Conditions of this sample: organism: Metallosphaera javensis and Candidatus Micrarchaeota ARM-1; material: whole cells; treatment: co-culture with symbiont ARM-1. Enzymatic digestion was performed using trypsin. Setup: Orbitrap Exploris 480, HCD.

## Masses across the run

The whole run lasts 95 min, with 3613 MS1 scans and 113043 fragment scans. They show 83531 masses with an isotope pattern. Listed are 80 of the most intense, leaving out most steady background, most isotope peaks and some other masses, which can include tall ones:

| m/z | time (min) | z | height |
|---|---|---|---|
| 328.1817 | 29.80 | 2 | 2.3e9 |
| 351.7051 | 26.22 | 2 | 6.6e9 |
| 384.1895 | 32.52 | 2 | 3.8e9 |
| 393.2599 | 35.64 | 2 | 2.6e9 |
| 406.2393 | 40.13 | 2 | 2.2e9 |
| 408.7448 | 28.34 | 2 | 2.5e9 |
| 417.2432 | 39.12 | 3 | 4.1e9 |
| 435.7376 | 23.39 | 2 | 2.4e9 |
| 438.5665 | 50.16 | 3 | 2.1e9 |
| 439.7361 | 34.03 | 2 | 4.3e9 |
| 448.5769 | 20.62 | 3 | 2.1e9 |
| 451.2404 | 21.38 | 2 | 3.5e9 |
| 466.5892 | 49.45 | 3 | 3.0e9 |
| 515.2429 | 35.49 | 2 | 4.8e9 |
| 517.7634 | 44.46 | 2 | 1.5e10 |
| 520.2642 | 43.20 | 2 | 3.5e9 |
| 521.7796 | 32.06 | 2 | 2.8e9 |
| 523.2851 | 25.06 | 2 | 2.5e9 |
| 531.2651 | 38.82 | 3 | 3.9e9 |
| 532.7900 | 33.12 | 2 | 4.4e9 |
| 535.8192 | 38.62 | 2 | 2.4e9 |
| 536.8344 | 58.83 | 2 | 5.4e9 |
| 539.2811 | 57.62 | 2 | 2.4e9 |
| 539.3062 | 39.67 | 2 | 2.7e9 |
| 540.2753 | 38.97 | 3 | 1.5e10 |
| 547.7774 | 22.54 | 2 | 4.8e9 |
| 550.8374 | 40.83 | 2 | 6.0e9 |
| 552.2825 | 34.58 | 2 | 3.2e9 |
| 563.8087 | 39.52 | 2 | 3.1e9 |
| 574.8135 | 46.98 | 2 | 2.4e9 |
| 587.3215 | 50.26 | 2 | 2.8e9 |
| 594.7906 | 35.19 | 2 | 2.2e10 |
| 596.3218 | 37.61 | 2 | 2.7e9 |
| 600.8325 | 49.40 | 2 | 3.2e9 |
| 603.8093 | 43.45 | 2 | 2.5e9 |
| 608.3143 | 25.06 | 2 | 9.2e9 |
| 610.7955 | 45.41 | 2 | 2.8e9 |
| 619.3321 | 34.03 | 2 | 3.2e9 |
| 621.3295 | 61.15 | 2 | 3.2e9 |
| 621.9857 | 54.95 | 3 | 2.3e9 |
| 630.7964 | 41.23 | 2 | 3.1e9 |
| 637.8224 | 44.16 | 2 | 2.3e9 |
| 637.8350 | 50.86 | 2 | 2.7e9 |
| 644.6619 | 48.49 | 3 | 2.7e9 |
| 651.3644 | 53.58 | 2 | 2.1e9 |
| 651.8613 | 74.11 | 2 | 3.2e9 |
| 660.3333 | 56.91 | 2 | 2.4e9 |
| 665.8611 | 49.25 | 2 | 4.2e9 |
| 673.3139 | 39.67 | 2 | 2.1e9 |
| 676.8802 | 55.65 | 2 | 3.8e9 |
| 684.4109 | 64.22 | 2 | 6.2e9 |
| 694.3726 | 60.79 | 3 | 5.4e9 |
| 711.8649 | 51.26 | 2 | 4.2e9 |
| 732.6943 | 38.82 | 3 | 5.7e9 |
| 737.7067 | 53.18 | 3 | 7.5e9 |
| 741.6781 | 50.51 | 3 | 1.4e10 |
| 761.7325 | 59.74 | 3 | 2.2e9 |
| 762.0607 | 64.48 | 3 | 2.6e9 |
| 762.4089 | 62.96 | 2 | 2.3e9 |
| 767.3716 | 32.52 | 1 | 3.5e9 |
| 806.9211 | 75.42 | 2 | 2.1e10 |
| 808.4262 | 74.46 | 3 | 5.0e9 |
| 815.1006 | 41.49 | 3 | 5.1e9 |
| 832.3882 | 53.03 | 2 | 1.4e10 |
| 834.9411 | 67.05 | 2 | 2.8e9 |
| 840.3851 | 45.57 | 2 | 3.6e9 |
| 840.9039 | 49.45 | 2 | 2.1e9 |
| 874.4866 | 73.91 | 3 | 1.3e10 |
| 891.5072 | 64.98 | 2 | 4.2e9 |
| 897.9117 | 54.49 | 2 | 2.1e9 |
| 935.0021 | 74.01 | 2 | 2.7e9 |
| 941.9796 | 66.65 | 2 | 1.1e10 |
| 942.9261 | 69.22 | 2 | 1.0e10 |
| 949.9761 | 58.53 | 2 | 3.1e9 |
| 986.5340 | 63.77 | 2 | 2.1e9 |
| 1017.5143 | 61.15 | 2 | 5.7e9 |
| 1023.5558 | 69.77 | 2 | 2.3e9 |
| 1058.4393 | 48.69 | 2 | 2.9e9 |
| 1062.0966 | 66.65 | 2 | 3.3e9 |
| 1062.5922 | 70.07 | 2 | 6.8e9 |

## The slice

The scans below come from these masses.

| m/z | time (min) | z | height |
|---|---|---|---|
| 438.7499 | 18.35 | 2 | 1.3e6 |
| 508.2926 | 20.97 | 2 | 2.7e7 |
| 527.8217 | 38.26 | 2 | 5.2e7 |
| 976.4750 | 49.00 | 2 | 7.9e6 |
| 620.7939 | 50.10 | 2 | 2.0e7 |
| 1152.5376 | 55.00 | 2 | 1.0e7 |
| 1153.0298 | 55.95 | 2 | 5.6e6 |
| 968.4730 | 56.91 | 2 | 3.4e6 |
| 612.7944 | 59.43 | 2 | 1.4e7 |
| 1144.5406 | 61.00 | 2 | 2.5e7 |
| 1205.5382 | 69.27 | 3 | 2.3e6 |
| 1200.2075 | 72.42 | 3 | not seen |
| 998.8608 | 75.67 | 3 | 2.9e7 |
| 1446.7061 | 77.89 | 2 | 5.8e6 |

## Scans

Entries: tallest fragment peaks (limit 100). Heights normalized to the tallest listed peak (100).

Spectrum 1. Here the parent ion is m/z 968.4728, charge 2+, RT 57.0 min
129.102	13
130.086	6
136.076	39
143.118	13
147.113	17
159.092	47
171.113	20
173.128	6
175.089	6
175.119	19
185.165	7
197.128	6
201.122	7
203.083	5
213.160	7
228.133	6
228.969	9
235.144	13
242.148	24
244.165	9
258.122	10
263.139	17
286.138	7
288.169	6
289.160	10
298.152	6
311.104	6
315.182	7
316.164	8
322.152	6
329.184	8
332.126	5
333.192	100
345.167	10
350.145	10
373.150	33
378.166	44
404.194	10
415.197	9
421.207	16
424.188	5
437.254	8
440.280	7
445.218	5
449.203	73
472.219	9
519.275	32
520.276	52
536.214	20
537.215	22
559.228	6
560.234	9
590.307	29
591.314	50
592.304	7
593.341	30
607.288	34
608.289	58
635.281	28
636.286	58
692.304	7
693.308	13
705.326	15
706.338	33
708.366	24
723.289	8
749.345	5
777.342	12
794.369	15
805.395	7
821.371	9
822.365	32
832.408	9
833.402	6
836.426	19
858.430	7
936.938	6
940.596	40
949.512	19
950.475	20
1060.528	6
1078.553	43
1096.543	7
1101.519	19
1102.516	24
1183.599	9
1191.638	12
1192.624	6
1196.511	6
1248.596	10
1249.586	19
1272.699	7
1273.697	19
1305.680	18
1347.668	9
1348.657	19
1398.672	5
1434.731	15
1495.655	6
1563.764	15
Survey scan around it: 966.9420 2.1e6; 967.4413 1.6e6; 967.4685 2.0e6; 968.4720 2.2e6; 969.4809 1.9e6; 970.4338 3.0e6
Top hit: AVAMEENIELQDGVYVR
Confidence: 0.99
Fragment matches:
y1+: 175.119
y3+: 437.254
y5+: 593.341
y6+: 708.366
y7+: 836.426
y8+: 949.512
y9+: 1078.553
y10+: 1191.638
y11+: 1305.680
y12+: 1434.731
y13+: 1563.764
b2+: 171.113
b3+: 242.148
a2+: 143.118
imm. Y: 136.076

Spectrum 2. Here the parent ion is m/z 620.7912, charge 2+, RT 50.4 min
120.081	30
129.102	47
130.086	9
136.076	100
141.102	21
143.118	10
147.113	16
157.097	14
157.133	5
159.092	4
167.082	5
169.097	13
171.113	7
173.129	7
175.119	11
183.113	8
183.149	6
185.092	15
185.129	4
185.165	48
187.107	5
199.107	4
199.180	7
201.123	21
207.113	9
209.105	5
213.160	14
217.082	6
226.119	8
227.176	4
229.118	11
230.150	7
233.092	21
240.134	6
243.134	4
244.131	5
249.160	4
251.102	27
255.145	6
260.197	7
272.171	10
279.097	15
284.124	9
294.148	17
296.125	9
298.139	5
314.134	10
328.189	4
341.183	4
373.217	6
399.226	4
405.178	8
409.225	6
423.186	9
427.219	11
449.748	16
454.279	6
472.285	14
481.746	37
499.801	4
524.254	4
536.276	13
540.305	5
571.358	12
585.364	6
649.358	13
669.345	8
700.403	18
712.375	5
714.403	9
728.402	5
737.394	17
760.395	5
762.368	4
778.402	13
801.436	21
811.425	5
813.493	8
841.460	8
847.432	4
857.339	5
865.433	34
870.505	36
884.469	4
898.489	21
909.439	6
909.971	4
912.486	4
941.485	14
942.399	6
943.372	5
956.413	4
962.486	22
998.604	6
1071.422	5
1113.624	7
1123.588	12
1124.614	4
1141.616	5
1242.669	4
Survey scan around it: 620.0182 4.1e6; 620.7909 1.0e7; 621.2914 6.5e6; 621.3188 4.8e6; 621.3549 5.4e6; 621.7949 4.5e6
Top hit: YDPSELLEM(+15.99)K
Confidence: 0.99
Fragment matches:
y1+: 147.113
y2+: 294.148
y3+: 423.186
y4+: 536.276
y5+: 649.358
y6+: 778.402
y7+: 865.433
y8+: 962.486
y8++: 481.746
b2+: 279.097
y1-H2O+: 129.102
y1-NH3+: 130.086
y2-CH4SO+: 230.150
y3-H2O+: 405.178
y5-CH4SO+: 585.364
y6-CH4SO+: 714.403
y6-H2O+: 760.395
y7-CH4SO+: 801.436
y8-CH4SO+: 898.489
y8-CH4SO++: 449.748
a2+: 251.102
internal PSE-H2O: 296.125
internal PSE: 314.134
internal PSEL: 427.219
internal PSELL: 540.305
internal PSELLE: 669.345
imm. Y: 136.076

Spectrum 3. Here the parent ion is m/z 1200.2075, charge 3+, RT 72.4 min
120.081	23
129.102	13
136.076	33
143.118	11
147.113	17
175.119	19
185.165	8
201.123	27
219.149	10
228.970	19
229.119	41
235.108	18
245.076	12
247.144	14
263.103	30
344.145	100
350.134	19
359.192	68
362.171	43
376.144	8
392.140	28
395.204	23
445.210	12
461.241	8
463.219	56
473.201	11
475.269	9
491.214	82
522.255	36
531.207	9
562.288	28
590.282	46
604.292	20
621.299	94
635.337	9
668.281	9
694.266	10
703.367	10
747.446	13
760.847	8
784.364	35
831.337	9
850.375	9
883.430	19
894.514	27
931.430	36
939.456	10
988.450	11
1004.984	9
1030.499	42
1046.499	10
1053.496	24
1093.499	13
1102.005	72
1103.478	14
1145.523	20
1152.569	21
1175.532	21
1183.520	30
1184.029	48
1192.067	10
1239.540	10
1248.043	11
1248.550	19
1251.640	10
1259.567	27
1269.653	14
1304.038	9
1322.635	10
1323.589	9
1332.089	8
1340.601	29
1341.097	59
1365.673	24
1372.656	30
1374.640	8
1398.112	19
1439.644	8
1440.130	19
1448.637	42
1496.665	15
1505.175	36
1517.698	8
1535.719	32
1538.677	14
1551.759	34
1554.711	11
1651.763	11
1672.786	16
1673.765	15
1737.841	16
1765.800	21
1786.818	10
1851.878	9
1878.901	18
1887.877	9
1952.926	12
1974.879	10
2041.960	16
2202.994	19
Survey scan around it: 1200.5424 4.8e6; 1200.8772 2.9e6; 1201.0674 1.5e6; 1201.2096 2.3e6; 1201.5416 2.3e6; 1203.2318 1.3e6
Top hit: VEDFVITDGQEYPMSTNHYLNDVFYPEGYR
Confidence: 0.99
Fragment matches:
y1+: 175.119
y3+: 395.204
y5+: 621.299
y6+: 784.364
y7+: 931.430
y8+: 1030.499
y9+: 1145.523
y10+: 1259.567
y11+: 1372.656
y12+: 1535.719
y13+: 1672.786
y14+: 1786.818
y15+: 1887.877
y18+: 2202.994
y18++: 1102.005
y19++: 1183.520
y20++: 1248.043
y22++: 1340.601
y23++: 1398.112
y24++: 1448.637
y25++: 1505.175
y26++: 1554.711
b2+: 229.119
b3+: 344.145
b4+: 491.214
b5+: 590.282
b6+: 703.367
y12-H2O+: 1517.698
y20-NH3++: 1239.540
y22-NH3++: 1332.089
y24-NH3++: 1440.130
y25-NH3++: 1496.665
b4-H2O+: 473.201
a2+: 201.123
a4+: 463.219
a5+: 562.288
internal FV-CO: 219.149
internal DF-CO: 235.108
internal ED: 245.076
internal FV: 247.144
internal DF: 263.103
internal EGY: 350.134
internal DFV: 362.171
internal PMSTNH: 668.281
imm. F: 120.081
imm. Y: 136.076
y19++ M+1: 1184.029
y20++ M+1: 1248.550
y22++ M+1: 1341.097

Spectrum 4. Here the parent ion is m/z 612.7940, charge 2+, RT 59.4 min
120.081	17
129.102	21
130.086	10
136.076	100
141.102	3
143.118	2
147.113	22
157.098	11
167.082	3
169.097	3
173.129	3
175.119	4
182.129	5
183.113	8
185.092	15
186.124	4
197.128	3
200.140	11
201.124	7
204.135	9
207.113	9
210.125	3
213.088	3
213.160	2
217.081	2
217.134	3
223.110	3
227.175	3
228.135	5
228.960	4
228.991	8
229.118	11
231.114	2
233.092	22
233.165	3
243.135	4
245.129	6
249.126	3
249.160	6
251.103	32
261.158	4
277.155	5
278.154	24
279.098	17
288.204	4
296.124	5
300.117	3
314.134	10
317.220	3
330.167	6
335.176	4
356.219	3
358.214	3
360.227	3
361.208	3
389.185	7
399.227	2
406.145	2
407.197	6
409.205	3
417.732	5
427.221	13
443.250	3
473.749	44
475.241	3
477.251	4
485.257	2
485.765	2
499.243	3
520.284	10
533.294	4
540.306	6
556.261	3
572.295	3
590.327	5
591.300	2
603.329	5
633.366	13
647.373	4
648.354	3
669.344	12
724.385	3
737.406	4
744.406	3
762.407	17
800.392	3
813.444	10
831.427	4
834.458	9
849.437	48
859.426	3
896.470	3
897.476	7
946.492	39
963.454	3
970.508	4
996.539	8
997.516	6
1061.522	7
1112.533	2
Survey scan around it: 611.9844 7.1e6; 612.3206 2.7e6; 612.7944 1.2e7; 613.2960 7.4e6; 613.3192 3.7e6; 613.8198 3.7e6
Compared with scan 2, the neutral mass is about 15.99 Da lighter. The peaks in common include scan 2's b2+ and y1+. Moved by the same mass: that scan's y2+ to 278.154, y3+ to 407.197, y4+ to 520.284, y5+ to 633.366, y6+ to 762.407.
Top hit: YDPSELLEMK
Confidence: 0.99
Fragment matches:
y1+: 147.113
y2+: 278.154
y3+: 407.197
y4+: 520.284
y5+: 633.366
y6+: 762.407
y7+: 849.437
y8+: 946.492
y8++: 473.749
y9+: 1061.522
b2+: 279.098
y1-H2O+: 129.102
y1-NH3+: 130.086
y3-H2O+: 389.185
y7-H2O+: 831.427
a2+: 251.103
internal PS-CO: 157.098
internal PS-H2O: 167.082
internal PS: 185.092
internal DP: 213.088
internal SE: 217.081
internal LL: 227.175
internal EL: 243.135
internal PSE-H2O: 296.124
internal DPS: 300.117
internal PSE: 314.134
internal SEL: 330.167
internal ELL: 356.219
internal PSEL: 427.221
internal SELL: 443.250
internal PSELL: 540.306
internal PSELLE: 669.344
imm. Y: 136.076

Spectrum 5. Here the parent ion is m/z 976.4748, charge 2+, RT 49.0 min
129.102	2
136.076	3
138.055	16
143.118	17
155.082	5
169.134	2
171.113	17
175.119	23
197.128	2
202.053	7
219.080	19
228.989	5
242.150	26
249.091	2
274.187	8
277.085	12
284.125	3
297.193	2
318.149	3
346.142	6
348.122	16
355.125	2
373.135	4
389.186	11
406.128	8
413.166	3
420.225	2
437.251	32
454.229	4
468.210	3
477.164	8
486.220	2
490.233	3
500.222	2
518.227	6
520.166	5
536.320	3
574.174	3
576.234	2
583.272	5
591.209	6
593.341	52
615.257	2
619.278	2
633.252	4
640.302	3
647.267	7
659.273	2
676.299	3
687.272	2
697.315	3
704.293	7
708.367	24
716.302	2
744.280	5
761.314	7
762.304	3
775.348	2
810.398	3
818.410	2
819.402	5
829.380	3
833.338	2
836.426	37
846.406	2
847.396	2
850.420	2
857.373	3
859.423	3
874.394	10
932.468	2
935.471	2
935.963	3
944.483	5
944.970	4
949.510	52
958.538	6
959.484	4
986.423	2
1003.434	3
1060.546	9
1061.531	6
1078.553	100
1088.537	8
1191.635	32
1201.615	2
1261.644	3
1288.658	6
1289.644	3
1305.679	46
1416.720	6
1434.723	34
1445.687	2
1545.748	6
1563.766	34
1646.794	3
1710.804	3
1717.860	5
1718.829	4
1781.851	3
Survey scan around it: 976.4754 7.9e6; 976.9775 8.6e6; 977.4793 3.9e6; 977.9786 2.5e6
Against scan 1, this peptide measures about 16.00 Da heavier. Recurring here: that scan's y6+, y7+, y8+, y9+, y10+, y11+, y12+ and y13+.
Top hit: AVAM(+15.99)EENIELQDGVYVR
Confidence: 0.99
Fragment matches:
y1+: 175.119
y2+: 274.187
y3+: 437.251
y4+: 536.320
y5+: 593.341
y6+: 708.367
y7+: 836.426
y8+: 949.510
y9+: 1078.553
y10+: 1191.635
y11+: 1305.679
y12+: 1434.723
y13+: 1563.766
y14+: 1710.804
y15+: 1781.851
b2+: 171.113
b3+: 242.150
b4+: 389.186
b5+: 518.227
b6+: 647.267
b7+: 761.314
b8+: 874.394
b9+: 1003.434
y3-NH3+: 420.225
y7-H2O+: 818.410
y7-NH3+: 819.402
y9-H2O+: 1060.546
y9-NH3+: 1061.531
y11-NH3+: 1288.658
y12-H2O+: 1416.720
y13-H2O+: 1545.748
y14-CH4SO+: 1646.794
y14-NH3++: 847.396
b5-CH4SO+: 454.229
b5-H2O+: 500.222
b6-CH4SO+: 583.272
b7-CH4SO+: 697.315
b7-NH3+: 744.280
b8-CH4SO+: 810.398
b8-NH3+: 857.373
a2+: 143.118
a5+: 490.233
a6+: 619.278
a8+: 846.406
precursor-CH4SO++: 944.483
internal AM(+15.99): 219.080
internal M(+15.99)E-CO: 249.091
internal M(+15.99)E: 277.085
internal VAM(+15.99): 318.149
internal AM(+15.99)E: 348.122
internal EEN-H2O: 355.125
internal EEN: 373.135
internal M(+15.99)EE: 406.128
internal AM(+15.99)EE: 477.164
internal EENI: 486.220
imm. Y: 136.076

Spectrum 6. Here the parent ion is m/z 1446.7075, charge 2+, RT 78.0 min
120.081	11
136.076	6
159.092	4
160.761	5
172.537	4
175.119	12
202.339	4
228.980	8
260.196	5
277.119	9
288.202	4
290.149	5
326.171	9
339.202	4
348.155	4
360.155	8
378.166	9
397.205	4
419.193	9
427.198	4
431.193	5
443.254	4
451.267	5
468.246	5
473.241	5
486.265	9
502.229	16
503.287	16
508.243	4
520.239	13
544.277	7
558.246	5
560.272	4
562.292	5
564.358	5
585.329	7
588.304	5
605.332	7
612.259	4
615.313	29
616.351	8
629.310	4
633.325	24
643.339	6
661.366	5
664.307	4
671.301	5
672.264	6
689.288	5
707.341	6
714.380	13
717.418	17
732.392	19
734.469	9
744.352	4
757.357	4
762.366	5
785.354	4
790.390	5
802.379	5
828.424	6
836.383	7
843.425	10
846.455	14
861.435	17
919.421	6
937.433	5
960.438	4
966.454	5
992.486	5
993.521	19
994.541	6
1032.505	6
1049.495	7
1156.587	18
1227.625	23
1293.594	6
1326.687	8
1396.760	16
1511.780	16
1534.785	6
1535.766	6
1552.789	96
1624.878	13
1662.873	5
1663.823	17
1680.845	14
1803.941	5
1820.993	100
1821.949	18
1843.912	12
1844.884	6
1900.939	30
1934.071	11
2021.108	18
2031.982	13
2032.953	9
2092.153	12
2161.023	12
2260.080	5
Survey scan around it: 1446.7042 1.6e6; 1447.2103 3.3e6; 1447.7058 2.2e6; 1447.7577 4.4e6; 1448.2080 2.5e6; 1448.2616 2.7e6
Top hit: AAFETLVEMGYQPEVAYFETINELK
Confidence: 0.99
Fragment matches:
y2+: 260.196
y4+: 503.287
y6+: 717.418
y7+: 846.455
y8+: 993.521
y9+: 1156.587
y10+: 1227.625
y11+: 1326.687
y13+: 1552.789
y14+: 1680.845
y15+: 1843.912
y16+: 1900.939
y17+: 2031.982
y18+: 2161.023
y19+: 2260.080
b3+: 290.149
b4+: 419.193
b5+: 520.239
b6+: 633.325
b7+: 732.392
b8+: 861.435
b10+: 1049.495
y13-H2O+: 1534.785
y13-NH3+: 1535.766
y14-NH3+: 1663.823
b5-H2O+: 502.229
b6-H2O+: 615.313
b7-H2O+: 714.380
b8-H2O+: 843.425
a6+: 605.332
internal FE: 277.119
internal PEV: 326.171
internal AFE: 348.155
internal FET-H2O: 360.155
internal FET: 378.166
internal PEVA: 397.205
internal LVEM: 473.241
internal PEVAY: 560.272
internal PEVAYF: 707.341
imm. F: 120.081
imm. Y: 136.076

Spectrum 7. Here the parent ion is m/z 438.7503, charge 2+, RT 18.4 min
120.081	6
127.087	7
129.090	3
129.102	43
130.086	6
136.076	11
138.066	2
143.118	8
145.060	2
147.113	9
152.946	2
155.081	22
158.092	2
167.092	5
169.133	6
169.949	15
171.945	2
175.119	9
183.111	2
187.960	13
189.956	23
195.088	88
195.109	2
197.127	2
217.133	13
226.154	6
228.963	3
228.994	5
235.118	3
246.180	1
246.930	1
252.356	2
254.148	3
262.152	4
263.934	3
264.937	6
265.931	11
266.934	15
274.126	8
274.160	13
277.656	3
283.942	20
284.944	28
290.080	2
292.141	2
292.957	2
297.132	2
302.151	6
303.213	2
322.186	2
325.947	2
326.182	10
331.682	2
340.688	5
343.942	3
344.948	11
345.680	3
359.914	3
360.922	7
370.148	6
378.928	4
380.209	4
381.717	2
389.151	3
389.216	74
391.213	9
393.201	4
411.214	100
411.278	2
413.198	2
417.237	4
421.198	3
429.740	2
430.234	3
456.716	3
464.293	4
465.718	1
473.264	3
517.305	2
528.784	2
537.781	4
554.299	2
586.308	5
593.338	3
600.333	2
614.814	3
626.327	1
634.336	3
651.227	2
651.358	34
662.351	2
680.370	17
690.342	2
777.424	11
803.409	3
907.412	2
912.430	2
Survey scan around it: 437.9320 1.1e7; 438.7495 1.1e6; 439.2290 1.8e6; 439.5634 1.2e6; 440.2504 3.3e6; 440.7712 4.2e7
Top hit: VPSEK(+14.02)FR
Confidence: 0.90
Fragment matches:
y1+: 175.119
y2+: 322.186
y3+: 464.293
y4+: 593.338
y5+: 680.370
y5++: 340.688
y6+: 777.424
y6++: 389.216
b2+: 197.127
b4+: 413.198
y1-NH3+: 158.092
y5-H2O+: 662.351
y5-H2O++: 331.682
y6-H2O++: 380.209
a2+: 169.133
precursor-H2O++: 429.740
precursor-NH3++: 430.234
imm. F: 120.081

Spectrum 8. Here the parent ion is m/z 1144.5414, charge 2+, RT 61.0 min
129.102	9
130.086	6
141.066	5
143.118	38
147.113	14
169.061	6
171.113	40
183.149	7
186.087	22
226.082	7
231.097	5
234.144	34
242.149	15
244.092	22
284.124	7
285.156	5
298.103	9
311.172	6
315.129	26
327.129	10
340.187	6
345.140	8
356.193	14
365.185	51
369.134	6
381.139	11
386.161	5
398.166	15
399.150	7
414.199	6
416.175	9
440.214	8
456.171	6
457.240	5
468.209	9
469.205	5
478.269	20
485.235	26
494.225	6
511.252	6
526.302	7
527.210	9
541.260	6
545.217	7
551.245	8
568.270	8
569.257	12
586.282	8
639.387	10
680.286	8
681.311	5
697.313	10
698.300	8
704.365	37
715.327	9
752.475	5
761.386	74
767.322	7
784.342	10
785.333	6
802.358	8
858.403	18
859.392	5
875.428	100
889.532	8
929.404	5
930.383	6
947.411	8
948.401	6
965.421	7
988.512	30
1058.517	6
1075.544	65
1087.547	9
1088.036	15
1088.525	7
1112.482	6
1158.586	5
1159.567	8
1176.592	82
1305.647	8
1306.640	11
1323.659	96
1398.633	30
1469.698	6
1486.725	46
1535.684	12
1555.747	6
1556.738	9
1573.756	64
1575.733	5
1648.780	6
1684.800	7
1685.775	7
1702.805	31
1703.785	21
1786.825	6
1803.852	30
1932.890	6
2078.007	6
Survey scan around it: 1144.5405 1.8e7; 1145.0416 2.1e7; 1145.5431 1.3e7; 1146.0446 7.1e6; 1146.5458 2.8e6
Top hit: AVANETESYFTSINGPEIMSK
Confidence: 0.99
Fragment matches:
y1+: 147.113
y2+: 234.144
y3+: 365.185
y4+: 478.269
y6+: 704.365
y7+: 761.386
y8+: 875.428
y9+: 988.512
y10+: 1075.544
y11+: 1176.592
y12+: 1323.659
y13+: 1486.725
y14+: 1573.756
y15+: 1702.805
y16+: 1803.852
y17+: 1932.890
b2+: 171.113
b3+: 242.149
b4+: 356.193
b5+: 485.235
b6+: 586.282
b7+: 715.327
b8+: 802.358
b9+: 965.421
b10+: 1112.482
y1-H2O+: 129.102
y1-NH3+: 130.086
y8-NH3+: 858.403
y10-NH3+: 1058.517
y11-H2O+: 1158.586
y11-NH3+: 1159.567
y12-H2O+: 1305.647
y12-NH3+: 1306.640
y13-NH3+: 1469.698
y14-H2O+: 1555.747
y14-NH3+: 1556.738
y15-H2O+: 1684.800
y15-NH3+: 1685.775
y16-NH3+: 1786.825
b5-NH3+: 468.209
b6-H2O+: 568.270
b6-NH3+: 569.257
b7-H2O+: 697.313
b7-NH3+: 698.300
b8-H2O+: 784.342
b8-NH3+: 785.333
b9-H2O+: 947.411
b9-NH3+: 948.401
a2+: 143.118
a5+: 457.240
internal AN: 186.087
internal NE-H2O: 226.082
internal ET: 231.097
internal NE: 244.092
internal GPE: 284.124
internal VAN: 285.156
internal ANE: 315.129
internal NET-H2O: 327.129
internal PEI: 340.187
internal NET: 345.140
internal NGPE: 398.166
internal VANE: 414.199
internal ANET: 416.175
internal ESYF: 527.210

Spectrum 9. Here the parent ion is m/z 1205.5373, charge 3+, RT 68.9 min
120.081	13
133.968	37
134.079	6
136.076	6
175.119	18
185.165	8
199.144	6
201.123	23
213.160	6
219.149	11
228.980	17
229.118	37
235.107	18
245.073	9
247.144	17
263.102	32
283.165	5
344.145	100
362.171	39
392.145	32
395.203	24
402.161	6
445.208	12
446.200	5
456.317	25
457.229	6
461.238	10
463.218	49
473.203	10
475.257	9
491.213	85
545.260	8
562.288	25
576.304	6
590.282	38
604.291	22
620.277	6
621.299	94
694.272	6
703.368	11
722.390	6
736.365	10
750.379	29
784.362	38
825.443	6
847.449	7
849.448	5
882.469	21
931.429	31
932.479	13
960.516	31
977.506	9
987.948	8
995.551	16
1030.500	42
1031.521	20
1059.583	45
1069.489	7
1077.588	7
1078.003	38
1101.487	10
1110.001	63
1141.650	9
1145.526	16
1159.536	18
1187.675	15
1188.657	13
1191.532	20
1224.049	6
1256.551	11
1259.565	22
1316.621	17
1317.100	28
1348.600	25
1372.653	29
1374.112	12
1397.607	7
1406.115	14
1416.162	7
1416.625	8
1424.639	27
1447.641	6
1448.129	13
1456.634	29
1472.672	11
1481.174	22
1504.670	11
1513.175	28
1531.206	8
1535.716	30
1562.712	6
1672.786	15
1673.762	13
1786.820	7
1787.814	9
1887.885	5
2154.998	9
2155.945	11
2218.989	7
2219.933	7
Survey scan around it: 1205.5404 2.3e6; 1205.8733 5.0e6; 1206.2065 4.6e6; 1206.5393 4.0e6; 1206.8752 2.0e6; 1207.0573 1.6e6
Against scan 3, the neutral mass is about 15.99 Da heavier. The peaks in common include that scan's y8+, y9+, y10+, y11+, y12+, y13+, y14+ and y15+. Shifted by that mass, divided by the ion's charge: scan 3's y18+ to 2218.989, y18++ to 1110.001, y19++ to 1191.532, y22++ to 1348.600, y23++ to 1406.115.
Top hit: VEDFVITDGQEYPM(+15.99)STNHYLNDVFYPEGYR
Confidence: 0.99
Fragment matches:
y1+: 175.119
y3+: 395.203
y5+: 621.299
y6+: 784.362
y7+: 931.429
y8+: 1030.500
y9+: 1145.526
y10+: 1259.565
y11+: 1372.653
y12+: 1535.716
y13+: 1672.786
y14+: 1786.820
y15+: 1887.885
y16++: 987.948
y18+: 2218.989
y18++: 1110.001
y19++: 1191.532
y22++: 1348.600
y23++: 1406.115
y24++: 1456.634
y25++: 1513.175
y26++: 1562.712
b2+: 229.118
b3+: 344.145
b4+: 491.213
b5+: 590.282
b6+: 703.368
y18-CH4SO+: 2154.998
y18-CH4SO++: 1078.003
y18-NH3++: 1101.487
y19-CH4SO++: 1159.536
y23-CH4SO++: 1374.112
y23-NH3++: 1397.607
y24-NH3++: 1448.129
y25-CH4SO++: 1481.174
y25-NH3++: 1504.670
b4-H2O+: 473.203
a2+: 201.123
a4+: 463.218
a5+: 562.288
internal VI-CO: 185.165
internal VI: 213.160
internal FV-CO: 219.149
internal DF-CO: 235.107
internal FV: 247.144
internal DF: 263.102
internal DFV: 362.171
internal EDF: 392.145
internal TDGQ: 402.161
internal DFVI: 475.257
imm. F: 120.081
imm. Y: 136.076
y14+ M+1: 1787.814

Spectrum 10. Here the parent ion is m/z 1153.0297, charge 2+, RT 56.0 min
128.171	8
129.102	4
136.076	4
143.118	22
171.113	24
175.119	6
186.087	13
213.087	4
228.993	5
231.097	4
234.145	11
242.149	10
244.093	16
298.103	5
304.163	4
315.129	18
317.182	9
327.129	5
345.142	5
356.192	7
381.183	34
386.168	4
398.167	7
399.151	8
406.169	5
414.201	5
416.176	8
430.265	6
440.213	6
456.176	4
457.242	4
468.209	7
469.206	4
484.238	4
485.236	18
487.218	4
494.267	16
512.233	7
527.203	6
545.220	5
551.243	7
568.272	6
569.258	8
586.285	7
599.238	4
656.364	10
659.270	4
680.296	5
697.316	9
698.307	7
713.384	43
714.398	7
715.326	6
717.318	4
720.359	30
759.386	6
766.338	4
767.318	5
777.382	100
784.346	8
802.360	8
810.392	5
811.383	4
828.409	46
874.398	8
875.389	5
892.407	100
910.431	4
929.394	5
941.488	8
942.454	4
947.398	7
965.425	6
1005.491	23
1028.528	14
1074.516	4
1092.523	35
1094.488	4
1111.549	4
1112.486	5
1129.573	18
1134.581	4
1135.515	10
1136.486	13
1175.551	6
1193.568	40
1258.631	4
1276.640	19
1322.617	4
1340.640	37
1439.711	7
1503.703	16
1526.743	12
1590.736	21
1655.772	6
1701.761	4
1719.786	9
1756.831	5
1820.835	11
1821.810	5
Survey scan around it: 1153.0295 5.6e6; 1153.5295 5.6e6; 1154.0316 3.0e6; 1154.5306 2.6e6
Against scan 8, the neutral mass is about 16.98 Da heavier. Recurring here: that scan's b4+, b5+, b6+, b7+, b8+, b9+, b10+ and y2+. Shifted by that mass: that scan's y8+ to 892.407, y9+ to 1005.491, y10+ to 1092.523, y11+ to 1193.568, y12+ to 1340.640.
Top hit: AVANETESYFTSIN(+0.98)GPEIM(+15.99)SK
Confidence: 0.99
Fragment matches:
y2+: 234.145
y3+: 381.183
y4+: 494.267
y6+: 720.359
y7+: 777.382
y8+: 892.407
y9+: 1005.491
y10+: 1092.523
y11+: 1193.568
y12+: 1340.640
y13+: 1503.703
y14+: 1590.736
y15+: 1719.786
y16+: 1820.835
b2+: 171.113
b3+: 242.149
b4+: 356.192
b5+: 485.236
b6+: 586.285
b7+: 715.326
b8+: 802.360
b9+: 965.425
b10+: 1112.486
y1-H2O+: 129.102
y3-CH4SO+: 317.182
y4-CH4SO+: 430.265
y6-CH4SO+: 656.364
y7-CH4SO+: 713.384
y8-CH4SO+: 828.409
y8-H2O+: 874.398
y8-NH3+: 875.389
y9-CH4SO+: 941.488
y10-CH4SO+: 1028.528
y10-H2O+: 1074.516
y11-CH4SO+: 1129.573
y11-H2O+: 1175.551
y12-CH4SO+: 1276.640
y12-H2O+: 1322.617
y13-CH4SO+: 1439.711
y14-CH4SO+: 1526.743
y15-CH4SO+: 1655.772
y15-H2O+: 1701.761
y16-CH4SO+: 1756.831
b5-NH3+: 468.209
b6-H2O+: 568.272
b6-NH3+: 569.258
b7-H2O+: 697.316
b7-NH3+: 698.307
b8-H2O+: 784.346
b10-H2O+: 1094.488
a2+: 143.118
a5+: 457.242
internal AN: 186.087
internal ET-H2O: 213.087
internal ET: 231.097
internal NE: 244.093
internal ANE: 315.129
internal NET-H2O: 327.129
internal NET: 345.142
internal N(+0.98)GPE: 399.151
internal VANE: 414.201
internal ANET: 416.176
imm. Y: 136.076

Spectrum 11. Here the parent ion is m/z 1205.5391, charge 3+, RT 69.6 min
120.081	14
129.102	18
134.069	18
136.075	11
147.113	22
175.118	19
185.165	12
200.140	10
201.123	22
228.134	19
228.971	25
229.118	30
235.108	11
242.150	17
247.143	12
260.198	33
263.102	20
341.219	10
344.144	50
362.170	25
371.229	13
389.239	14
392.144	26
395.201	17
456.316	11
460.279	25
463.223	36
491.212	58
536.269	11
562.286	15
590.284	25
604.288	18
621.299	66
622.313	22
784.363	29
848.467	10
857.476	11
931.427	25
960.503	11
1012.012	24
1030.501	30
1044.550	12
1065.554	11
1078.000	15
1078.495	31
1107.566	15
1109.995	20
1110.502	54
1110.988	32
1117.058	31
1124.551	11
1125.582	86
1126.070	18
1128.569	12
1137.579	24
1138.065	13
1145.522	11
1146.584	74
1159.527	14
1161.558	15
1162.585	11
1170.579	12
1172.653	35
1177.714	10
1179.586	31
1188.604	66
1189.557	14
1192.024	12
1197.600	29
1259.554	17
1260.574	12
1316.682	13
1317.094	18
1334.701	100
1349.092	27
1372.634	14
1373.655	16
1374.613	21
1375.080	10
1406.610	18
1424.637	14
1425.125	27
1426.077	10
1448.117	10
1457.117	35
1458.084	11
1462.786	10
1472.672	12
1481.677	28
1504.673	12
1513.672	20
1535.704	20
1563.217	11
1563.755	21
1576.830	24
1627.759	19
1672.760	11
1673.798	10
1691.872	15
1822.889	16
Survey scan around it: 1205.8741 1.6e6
Same precursor as scan 9. Shared peaks include that scan's y7+, y8+, y9+, y10+, y11+, y12+, y13+ and y18++.
Top hit: VEDFVITDGQEYPM(+15.99)STNHYLNDVFYPEGYR
Confidence: 0.99
Fragment matches:
y1+: 175.118
y3+: 395.201
y5+: 621.299
y6+: 784.363
y7+: 931.427
y8+: 1030.501
y9+: 1145.522
y10+: 1259.554
y11+: 1372.634
y12+: 1535.704
y13+: 1672.760
y18++: 1109.995
b2+: 229.118
b3+: 344.144
b4+: 491.212
b5+: 590.284
y18-CH4SO++: 1078.000
y24-NH3++: 1448.117
y25-NH3++: 1504.673
a2+: 201.123
a5+: 562.286
internal DFV: 362.170
internal EDF: 392.144
imm. F: 120.081
imm. Y: 136.075
y18-CH4SO++ M+1: 1078.495

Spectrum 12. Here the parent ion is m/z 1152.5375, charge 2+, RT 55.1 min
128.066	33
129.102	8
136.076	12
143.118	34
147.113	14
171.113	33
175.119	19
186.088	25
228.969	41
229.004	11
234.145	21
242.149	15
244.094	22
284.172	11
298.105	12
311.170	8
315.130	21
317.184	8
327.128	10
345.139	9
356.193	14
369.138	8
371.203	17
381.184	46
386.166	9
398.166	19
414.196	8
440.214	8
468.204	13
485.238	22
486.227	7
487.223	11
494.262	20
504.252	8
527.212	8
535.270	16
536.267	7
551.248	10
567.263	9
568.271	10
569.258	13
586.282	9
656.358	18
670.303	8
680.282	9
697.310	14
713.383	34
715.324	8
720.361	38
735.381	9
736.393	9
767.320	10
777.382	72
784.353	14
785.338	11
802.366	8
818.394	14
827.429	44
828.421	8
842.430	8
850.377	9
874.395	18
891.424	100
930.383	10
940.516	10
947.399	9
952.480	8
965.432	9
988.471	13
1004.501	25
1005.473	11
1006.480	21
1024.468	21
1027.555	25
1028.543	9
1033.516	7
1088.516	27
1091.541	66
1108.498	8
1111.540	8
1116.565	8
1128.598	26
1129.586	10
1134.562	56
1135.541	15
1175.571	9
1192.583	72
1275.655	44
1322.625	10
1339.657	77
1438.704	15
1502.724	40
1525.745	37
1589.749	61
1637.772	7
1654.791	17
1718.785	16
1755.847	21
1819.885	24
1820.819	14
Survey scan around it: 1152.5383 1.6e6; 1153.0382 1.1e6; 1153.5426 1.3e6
Against scan 10, the neutral mass is about 0.98 Da lighter. Shared peaks include that scan's b7+, b8+, b9+, y2+, y3+, y4+, y6+ and y7+. Shifted by that mass: that scan's y8+ to 891.424, y9+ to 1004.501, y10+ to 1091.541, y11+ to 1192.583, y12+ to 1339.657.
Top hit: AVANETESYFTSINGPEIM(+15.99)SK
Confidence: 0.99
Fragment matches:
y1+: 147.113
y2+: 234.145
y3+: 381.184
y4+: 494.262
y6+: 720.361
y7+: 777.382
y8+: 891.424
y9+: 1004.501
y10+: 1091.541
y11+: 1192.583
y12+: 1339.657
y13+: 1502.724
y14+: 1589.749
y15+: 1718.785
b2+: 171.113
b3+: 242.149
b4+: 356.193
b5+: 485.238
b6+: 586.282
b7+: 715.324
b8+: 802.366
b9+: 965.432
y1-H2O+: 129.102
y3-CH4SO+: 317.184
y6-CH4SO+: 656.358
y7-CH4SO+: 713.383
y8-CH4SO+: 827.429
y8-NH3+: 874.395
y9-CH4SO+: 940.516
y11-NH3+: 1175.571
y12-CH4SO+: 1275.655
y12-NH3+: 1322.625
y14-CH4SO+: 1525.745
y15-CH4SO+: 1654.791
y16-CH4SO+: 1755.847
y20-NH3++: 1108.498
b5-NH3+: 468.204
b6-H2O+: 568.271
b6-NH3+: 569.258
b7-H2O+: 697.310
b8-H2O+: 784.353
b8-NH3+: 785.338
b9-H2O+: 947.399
a2+: 143.118
internal AN: 186.088
internal NE: 244.094
internal ANE: 315.130
internal NET-H2O: 327.128
internal NET: 345.139
internal NGPE: 398.166
internal VANE: 414.196
internal PEIM(+15.99): 487.223
internal ESYF: 527.212
imm. Y: 136.076

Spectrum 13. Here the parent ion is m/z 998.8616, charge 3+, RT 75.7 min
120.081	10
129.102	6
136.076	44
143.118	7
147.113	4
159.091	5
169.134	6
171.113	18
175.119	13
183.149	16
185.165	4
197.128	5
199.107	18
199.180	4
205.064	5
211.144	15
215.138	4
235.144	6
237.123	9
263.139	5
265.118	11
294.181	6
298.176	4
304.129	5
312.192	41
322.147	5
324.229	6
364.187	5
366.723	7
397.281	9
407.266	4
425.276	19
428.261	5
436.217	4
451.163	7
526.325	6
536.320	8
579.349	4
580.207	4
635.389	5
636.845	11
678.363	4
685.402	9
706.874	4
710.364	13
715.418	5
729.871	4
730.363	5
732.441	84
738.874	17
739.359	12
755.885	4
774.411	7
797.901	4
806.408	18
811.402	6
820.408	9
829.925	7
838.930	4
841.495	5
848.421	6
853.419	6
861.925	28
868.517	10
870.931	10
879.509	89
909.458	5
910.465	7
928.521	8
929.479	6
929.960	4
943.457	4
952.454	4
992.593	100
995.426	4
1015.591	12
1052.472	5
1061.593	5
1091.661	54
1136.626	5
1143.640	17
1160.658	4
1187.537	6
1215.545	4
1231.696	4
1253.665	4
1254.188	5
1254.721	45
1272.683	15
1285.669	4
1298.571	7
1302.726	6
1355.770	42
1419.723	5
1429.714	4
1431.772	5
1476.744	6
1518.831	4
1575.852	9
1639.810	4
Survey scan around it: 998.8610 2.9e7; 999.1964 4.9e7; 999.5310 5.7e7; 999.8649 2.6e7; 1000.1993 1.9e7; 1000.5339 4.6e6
Top hit: TPLITAK(+14.02)EFQEM(+15.99)GYTYVIFPVTIFR
Confidence: 0.65
Alternative assignments: TPLITAKE(+14.02)FQEM(+15.99)GYTYVIFPVTIFR (confidence 0.20)
Localization is not certain.
Fragment matches (best match):
y1+: 175.119
y4+: 536.320
y5+: 635.389
y6+: 732.441
y6++: 366.723
y7+: 879.509
y8+: 992.593
y9+: 1091.661
y10+: 1254.721
y11+: 1355.770
y12+: 1518.831
y13+: 1575.852
b2+: 199.107
b3+: 312.192
b4+: 425.276
b5+: 526.325
b8+: 868.517
b9+: 1015.591
b10+: 1143.640
b11+: 1272.683
b11++: 636.845
b12+: 1419.723
b12++: 710.364
b13+: 1476.744
b13++: 738.874
b14+: 1639.810
b14++: 820.408
b15++: 870.931
b16++: 952.454
y6-NH3+: 715.418
b3-H2O+: 294.181
b4-H2O+: 407.266
b6-H2O+: 579.349
b13-H2O++: 729.871
b13-NH3++: 730.363
b14-H2O++: 811.402
b15-H2O++: 861.925
b16-H2O++: 943.457
a2+: 171.113
a4+: 397.281
internal PV-CO: 169.134
internal PL-CO: 183.149
internal PV: 197.128
internal M(+15.99)G: 205.064
internal PL: 211.144
internal IT: 215.138
internal YV-CO: 235.144
internal YT-CO: 237.123
internal YV: 263.139
internal YT: 265.118
internal PVT: 298.176
internal PLI: 324.229
internal TYV: 364.187
imm. F: 120.081
imm. Y: 136.076

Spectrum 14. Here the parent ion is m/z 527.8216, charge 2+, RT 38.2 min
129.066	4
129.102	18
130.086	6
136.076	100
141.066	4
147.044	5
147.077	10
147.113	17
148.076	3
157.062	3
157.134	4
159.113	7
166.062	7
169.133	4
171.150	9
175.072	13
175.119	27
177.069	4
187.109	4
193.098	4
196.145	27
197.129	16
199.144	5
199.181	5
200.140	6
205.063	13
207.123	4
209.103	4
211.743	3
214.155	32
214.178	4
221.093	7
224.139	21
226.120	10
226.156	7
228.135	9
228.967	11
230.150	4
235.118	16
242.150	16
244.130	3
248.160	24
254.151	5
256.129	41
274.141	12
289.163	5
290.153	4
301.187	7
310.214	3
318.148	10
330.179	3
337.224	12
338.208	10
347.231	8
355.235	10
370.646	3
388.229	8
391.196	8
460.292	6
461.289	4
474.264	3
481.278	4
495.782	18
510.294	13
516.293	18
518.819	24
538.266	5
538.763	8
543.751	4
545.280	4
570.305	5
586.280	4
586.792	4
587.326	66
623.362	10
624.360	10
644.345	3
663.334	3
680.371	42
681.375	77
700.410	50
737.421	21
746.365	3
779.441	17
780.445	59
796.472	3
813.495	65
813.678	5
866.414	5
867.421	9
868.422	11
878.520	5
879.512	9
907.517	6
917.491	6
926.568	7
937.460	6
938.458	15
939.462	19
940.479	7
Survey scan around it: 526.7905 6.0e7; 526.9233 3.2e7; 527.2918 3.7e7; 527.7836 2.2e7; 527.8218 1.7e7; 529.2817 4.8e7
Top hit: QLLLAQVNR
Confidence: 0.99
Fragment matches:
y1+: 175.119
y2+: 289.163
y3+: 388.229
y4+: 516.293
y5+: 587.326
y6+: 700.410
y7+: 813.495
y8+: 926.568
b2+: 242.150
b3+: 355.235
y5-NH3+: 570.305
y7-NH3+: 796.472
b2-H2O+: 224.139
b3-H2O+: 337.224
b3-NH3+: 338.208
a2+: 214.155
precursor-H2O++: 518.819
Probable co-eluting peptide: M(+15.99)GINLYVTK, 2+, precursor 527.78. Ions: y1+ 147.113, b2+ 205.063, y2+ 248.160, b3+ 318.148, y3+ 347.231, y4+ 510.294, y6+ 737.421

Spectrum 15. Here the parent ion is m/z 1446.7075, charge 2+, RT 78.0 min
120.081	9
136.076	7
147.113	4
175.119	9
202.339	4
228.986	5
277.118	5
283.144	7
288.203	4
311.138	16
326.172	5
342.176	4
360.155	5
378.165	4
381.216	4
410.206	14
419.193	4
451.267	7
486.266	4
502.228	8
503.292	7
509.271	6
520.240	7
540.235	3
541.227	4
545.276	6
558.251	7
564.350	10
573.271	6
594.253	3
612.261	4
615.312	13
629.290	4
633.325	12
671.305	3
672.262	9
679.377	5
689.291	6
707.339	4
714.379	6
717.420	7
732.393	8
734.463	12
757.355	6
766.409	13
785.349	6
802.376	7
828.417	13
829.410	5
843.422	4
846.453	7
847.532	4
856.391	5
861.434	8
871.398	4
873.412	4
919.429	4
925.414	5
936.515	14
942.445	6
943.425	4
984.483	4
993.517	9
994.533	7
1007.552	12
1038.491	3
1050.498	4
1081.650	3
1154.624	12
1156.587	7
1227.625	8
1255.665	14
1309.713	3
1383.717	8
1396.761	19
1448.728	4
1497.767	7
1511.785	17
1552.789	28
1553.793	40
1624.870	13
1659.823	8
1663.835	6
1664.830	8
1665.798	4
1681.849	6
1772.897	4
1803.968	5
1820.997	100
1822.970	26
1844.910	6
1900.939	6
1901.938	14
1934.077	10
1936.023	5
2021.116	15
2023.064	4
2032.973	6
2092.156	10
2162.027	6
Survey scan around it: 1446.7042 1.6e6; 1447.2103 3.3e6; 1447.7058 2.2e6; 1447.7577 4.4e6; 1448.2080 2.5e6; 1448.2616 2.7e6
The same precursor as scan 6 and at about the same time. Shared peaks include that scan's b8+, y6+, y7+, y8+, y9+, y10+, y13+ and y16+.
Top hit: AAFETLVEMGYQPEVAYFETINELK
Confidence: 0.99
Fragment matches:
y1+: 147.113
y6+: 717.420
y7+: 846.453
y8+: 993.517
y9+: 1156.587
y10+: 1227.625
y13+: 1552.789
y16+: 1900.939
b4+: 419.193
b5+: 520.240
b6+: 633.325
b7+: 732.393
b8+: 861.434
b15+: 1665.798
y14-NH3+: 1663.835
b5-H2O+: 502.228
b6-H2O+: 615.312
b7-H2O+: 714.379
b8-H2O+: 843.422
internal PEV: 326.172
internal FET-H2O: 360.155
internal FET: 378.165
internal YFET: 541.227
internal PEVAYF: 707.339
imm. F: 120.081
imm. Y: 136.076
y13+ M+1: 1553.793
y14-NH3+ M+1: 1664.830

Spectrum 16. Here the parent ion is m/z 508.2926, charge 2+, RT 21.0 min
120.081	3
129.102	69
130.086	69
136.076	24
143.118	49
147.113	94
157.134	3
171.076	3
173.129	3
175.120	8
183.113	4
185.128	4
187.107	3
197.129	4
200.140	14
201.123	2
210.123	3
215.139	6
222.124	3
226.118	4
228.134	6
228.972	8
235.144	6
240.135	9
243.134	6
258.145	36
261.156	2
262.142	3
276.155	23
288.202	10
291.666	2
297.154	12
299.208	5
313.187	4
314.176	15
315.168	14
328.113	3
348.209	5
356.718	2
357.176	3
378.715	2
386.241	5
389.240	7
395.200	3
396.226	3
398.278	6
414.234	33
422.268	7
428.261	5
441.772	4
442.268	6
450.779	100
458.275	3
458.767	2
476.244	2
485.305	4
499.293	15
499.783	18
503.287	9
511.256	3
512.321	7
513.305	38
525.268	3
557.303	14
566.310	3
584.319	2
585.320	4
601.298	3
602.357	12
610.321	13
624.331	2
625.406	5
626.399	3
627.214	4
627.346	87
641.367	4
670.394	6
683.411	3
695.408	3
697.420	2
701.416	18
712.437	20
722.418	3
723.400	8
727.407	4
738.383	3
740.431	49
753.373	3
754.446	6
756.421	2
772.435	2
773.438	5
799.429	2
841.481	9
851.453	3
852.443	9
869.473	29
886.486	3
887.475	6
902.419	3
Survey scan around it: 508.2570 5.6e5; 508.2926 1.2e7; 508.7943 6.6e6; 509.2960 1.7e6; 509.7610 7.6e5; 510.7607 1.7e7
Top hit: none found

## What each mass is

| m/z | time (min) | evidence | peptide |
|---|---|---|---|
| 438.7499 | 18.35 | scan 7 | VPSEK(+14.02)FR |
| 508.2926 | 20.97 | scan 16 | unknown |
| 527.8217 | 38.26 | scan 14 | QLLLAQVNR |
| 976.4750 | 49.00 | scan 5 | AVAM(+15.99)EENIELQDGVYVR |
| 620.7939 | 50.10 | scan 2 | YDPSELLEM(+15.99)K |
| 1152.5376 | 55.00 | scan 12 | AVANETESYFTSINGPEIM(+15.99)SK |
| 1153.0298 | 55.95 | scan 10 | AVANETESYFTSIN(+0.98)GPEIM(+15.99)SK |
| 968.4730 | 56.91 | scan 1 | AVAMEENIELQDGVYVR |
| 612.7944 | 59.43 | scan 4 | YDPSELLEMK |
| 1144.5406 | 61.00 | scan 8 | AVANETESYFTSINGPEIMSK |
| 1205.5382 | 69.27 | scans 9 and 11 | VEDFVITDGQEYPM(+15.99)STNHYLNDVFYPEGYR |
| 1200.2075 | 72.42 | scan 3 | VEDFVITDGQEYPMSTNHYLNDVFYPEGYR |
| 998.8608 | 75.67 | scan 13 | TPLITAK(+14.02)EFQEM(+15.99)GYTYVIFPVTIFR (site uncertain) |
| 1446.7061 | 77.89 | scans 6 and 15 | AAFETLVEMGYQPEVAYFETINELK |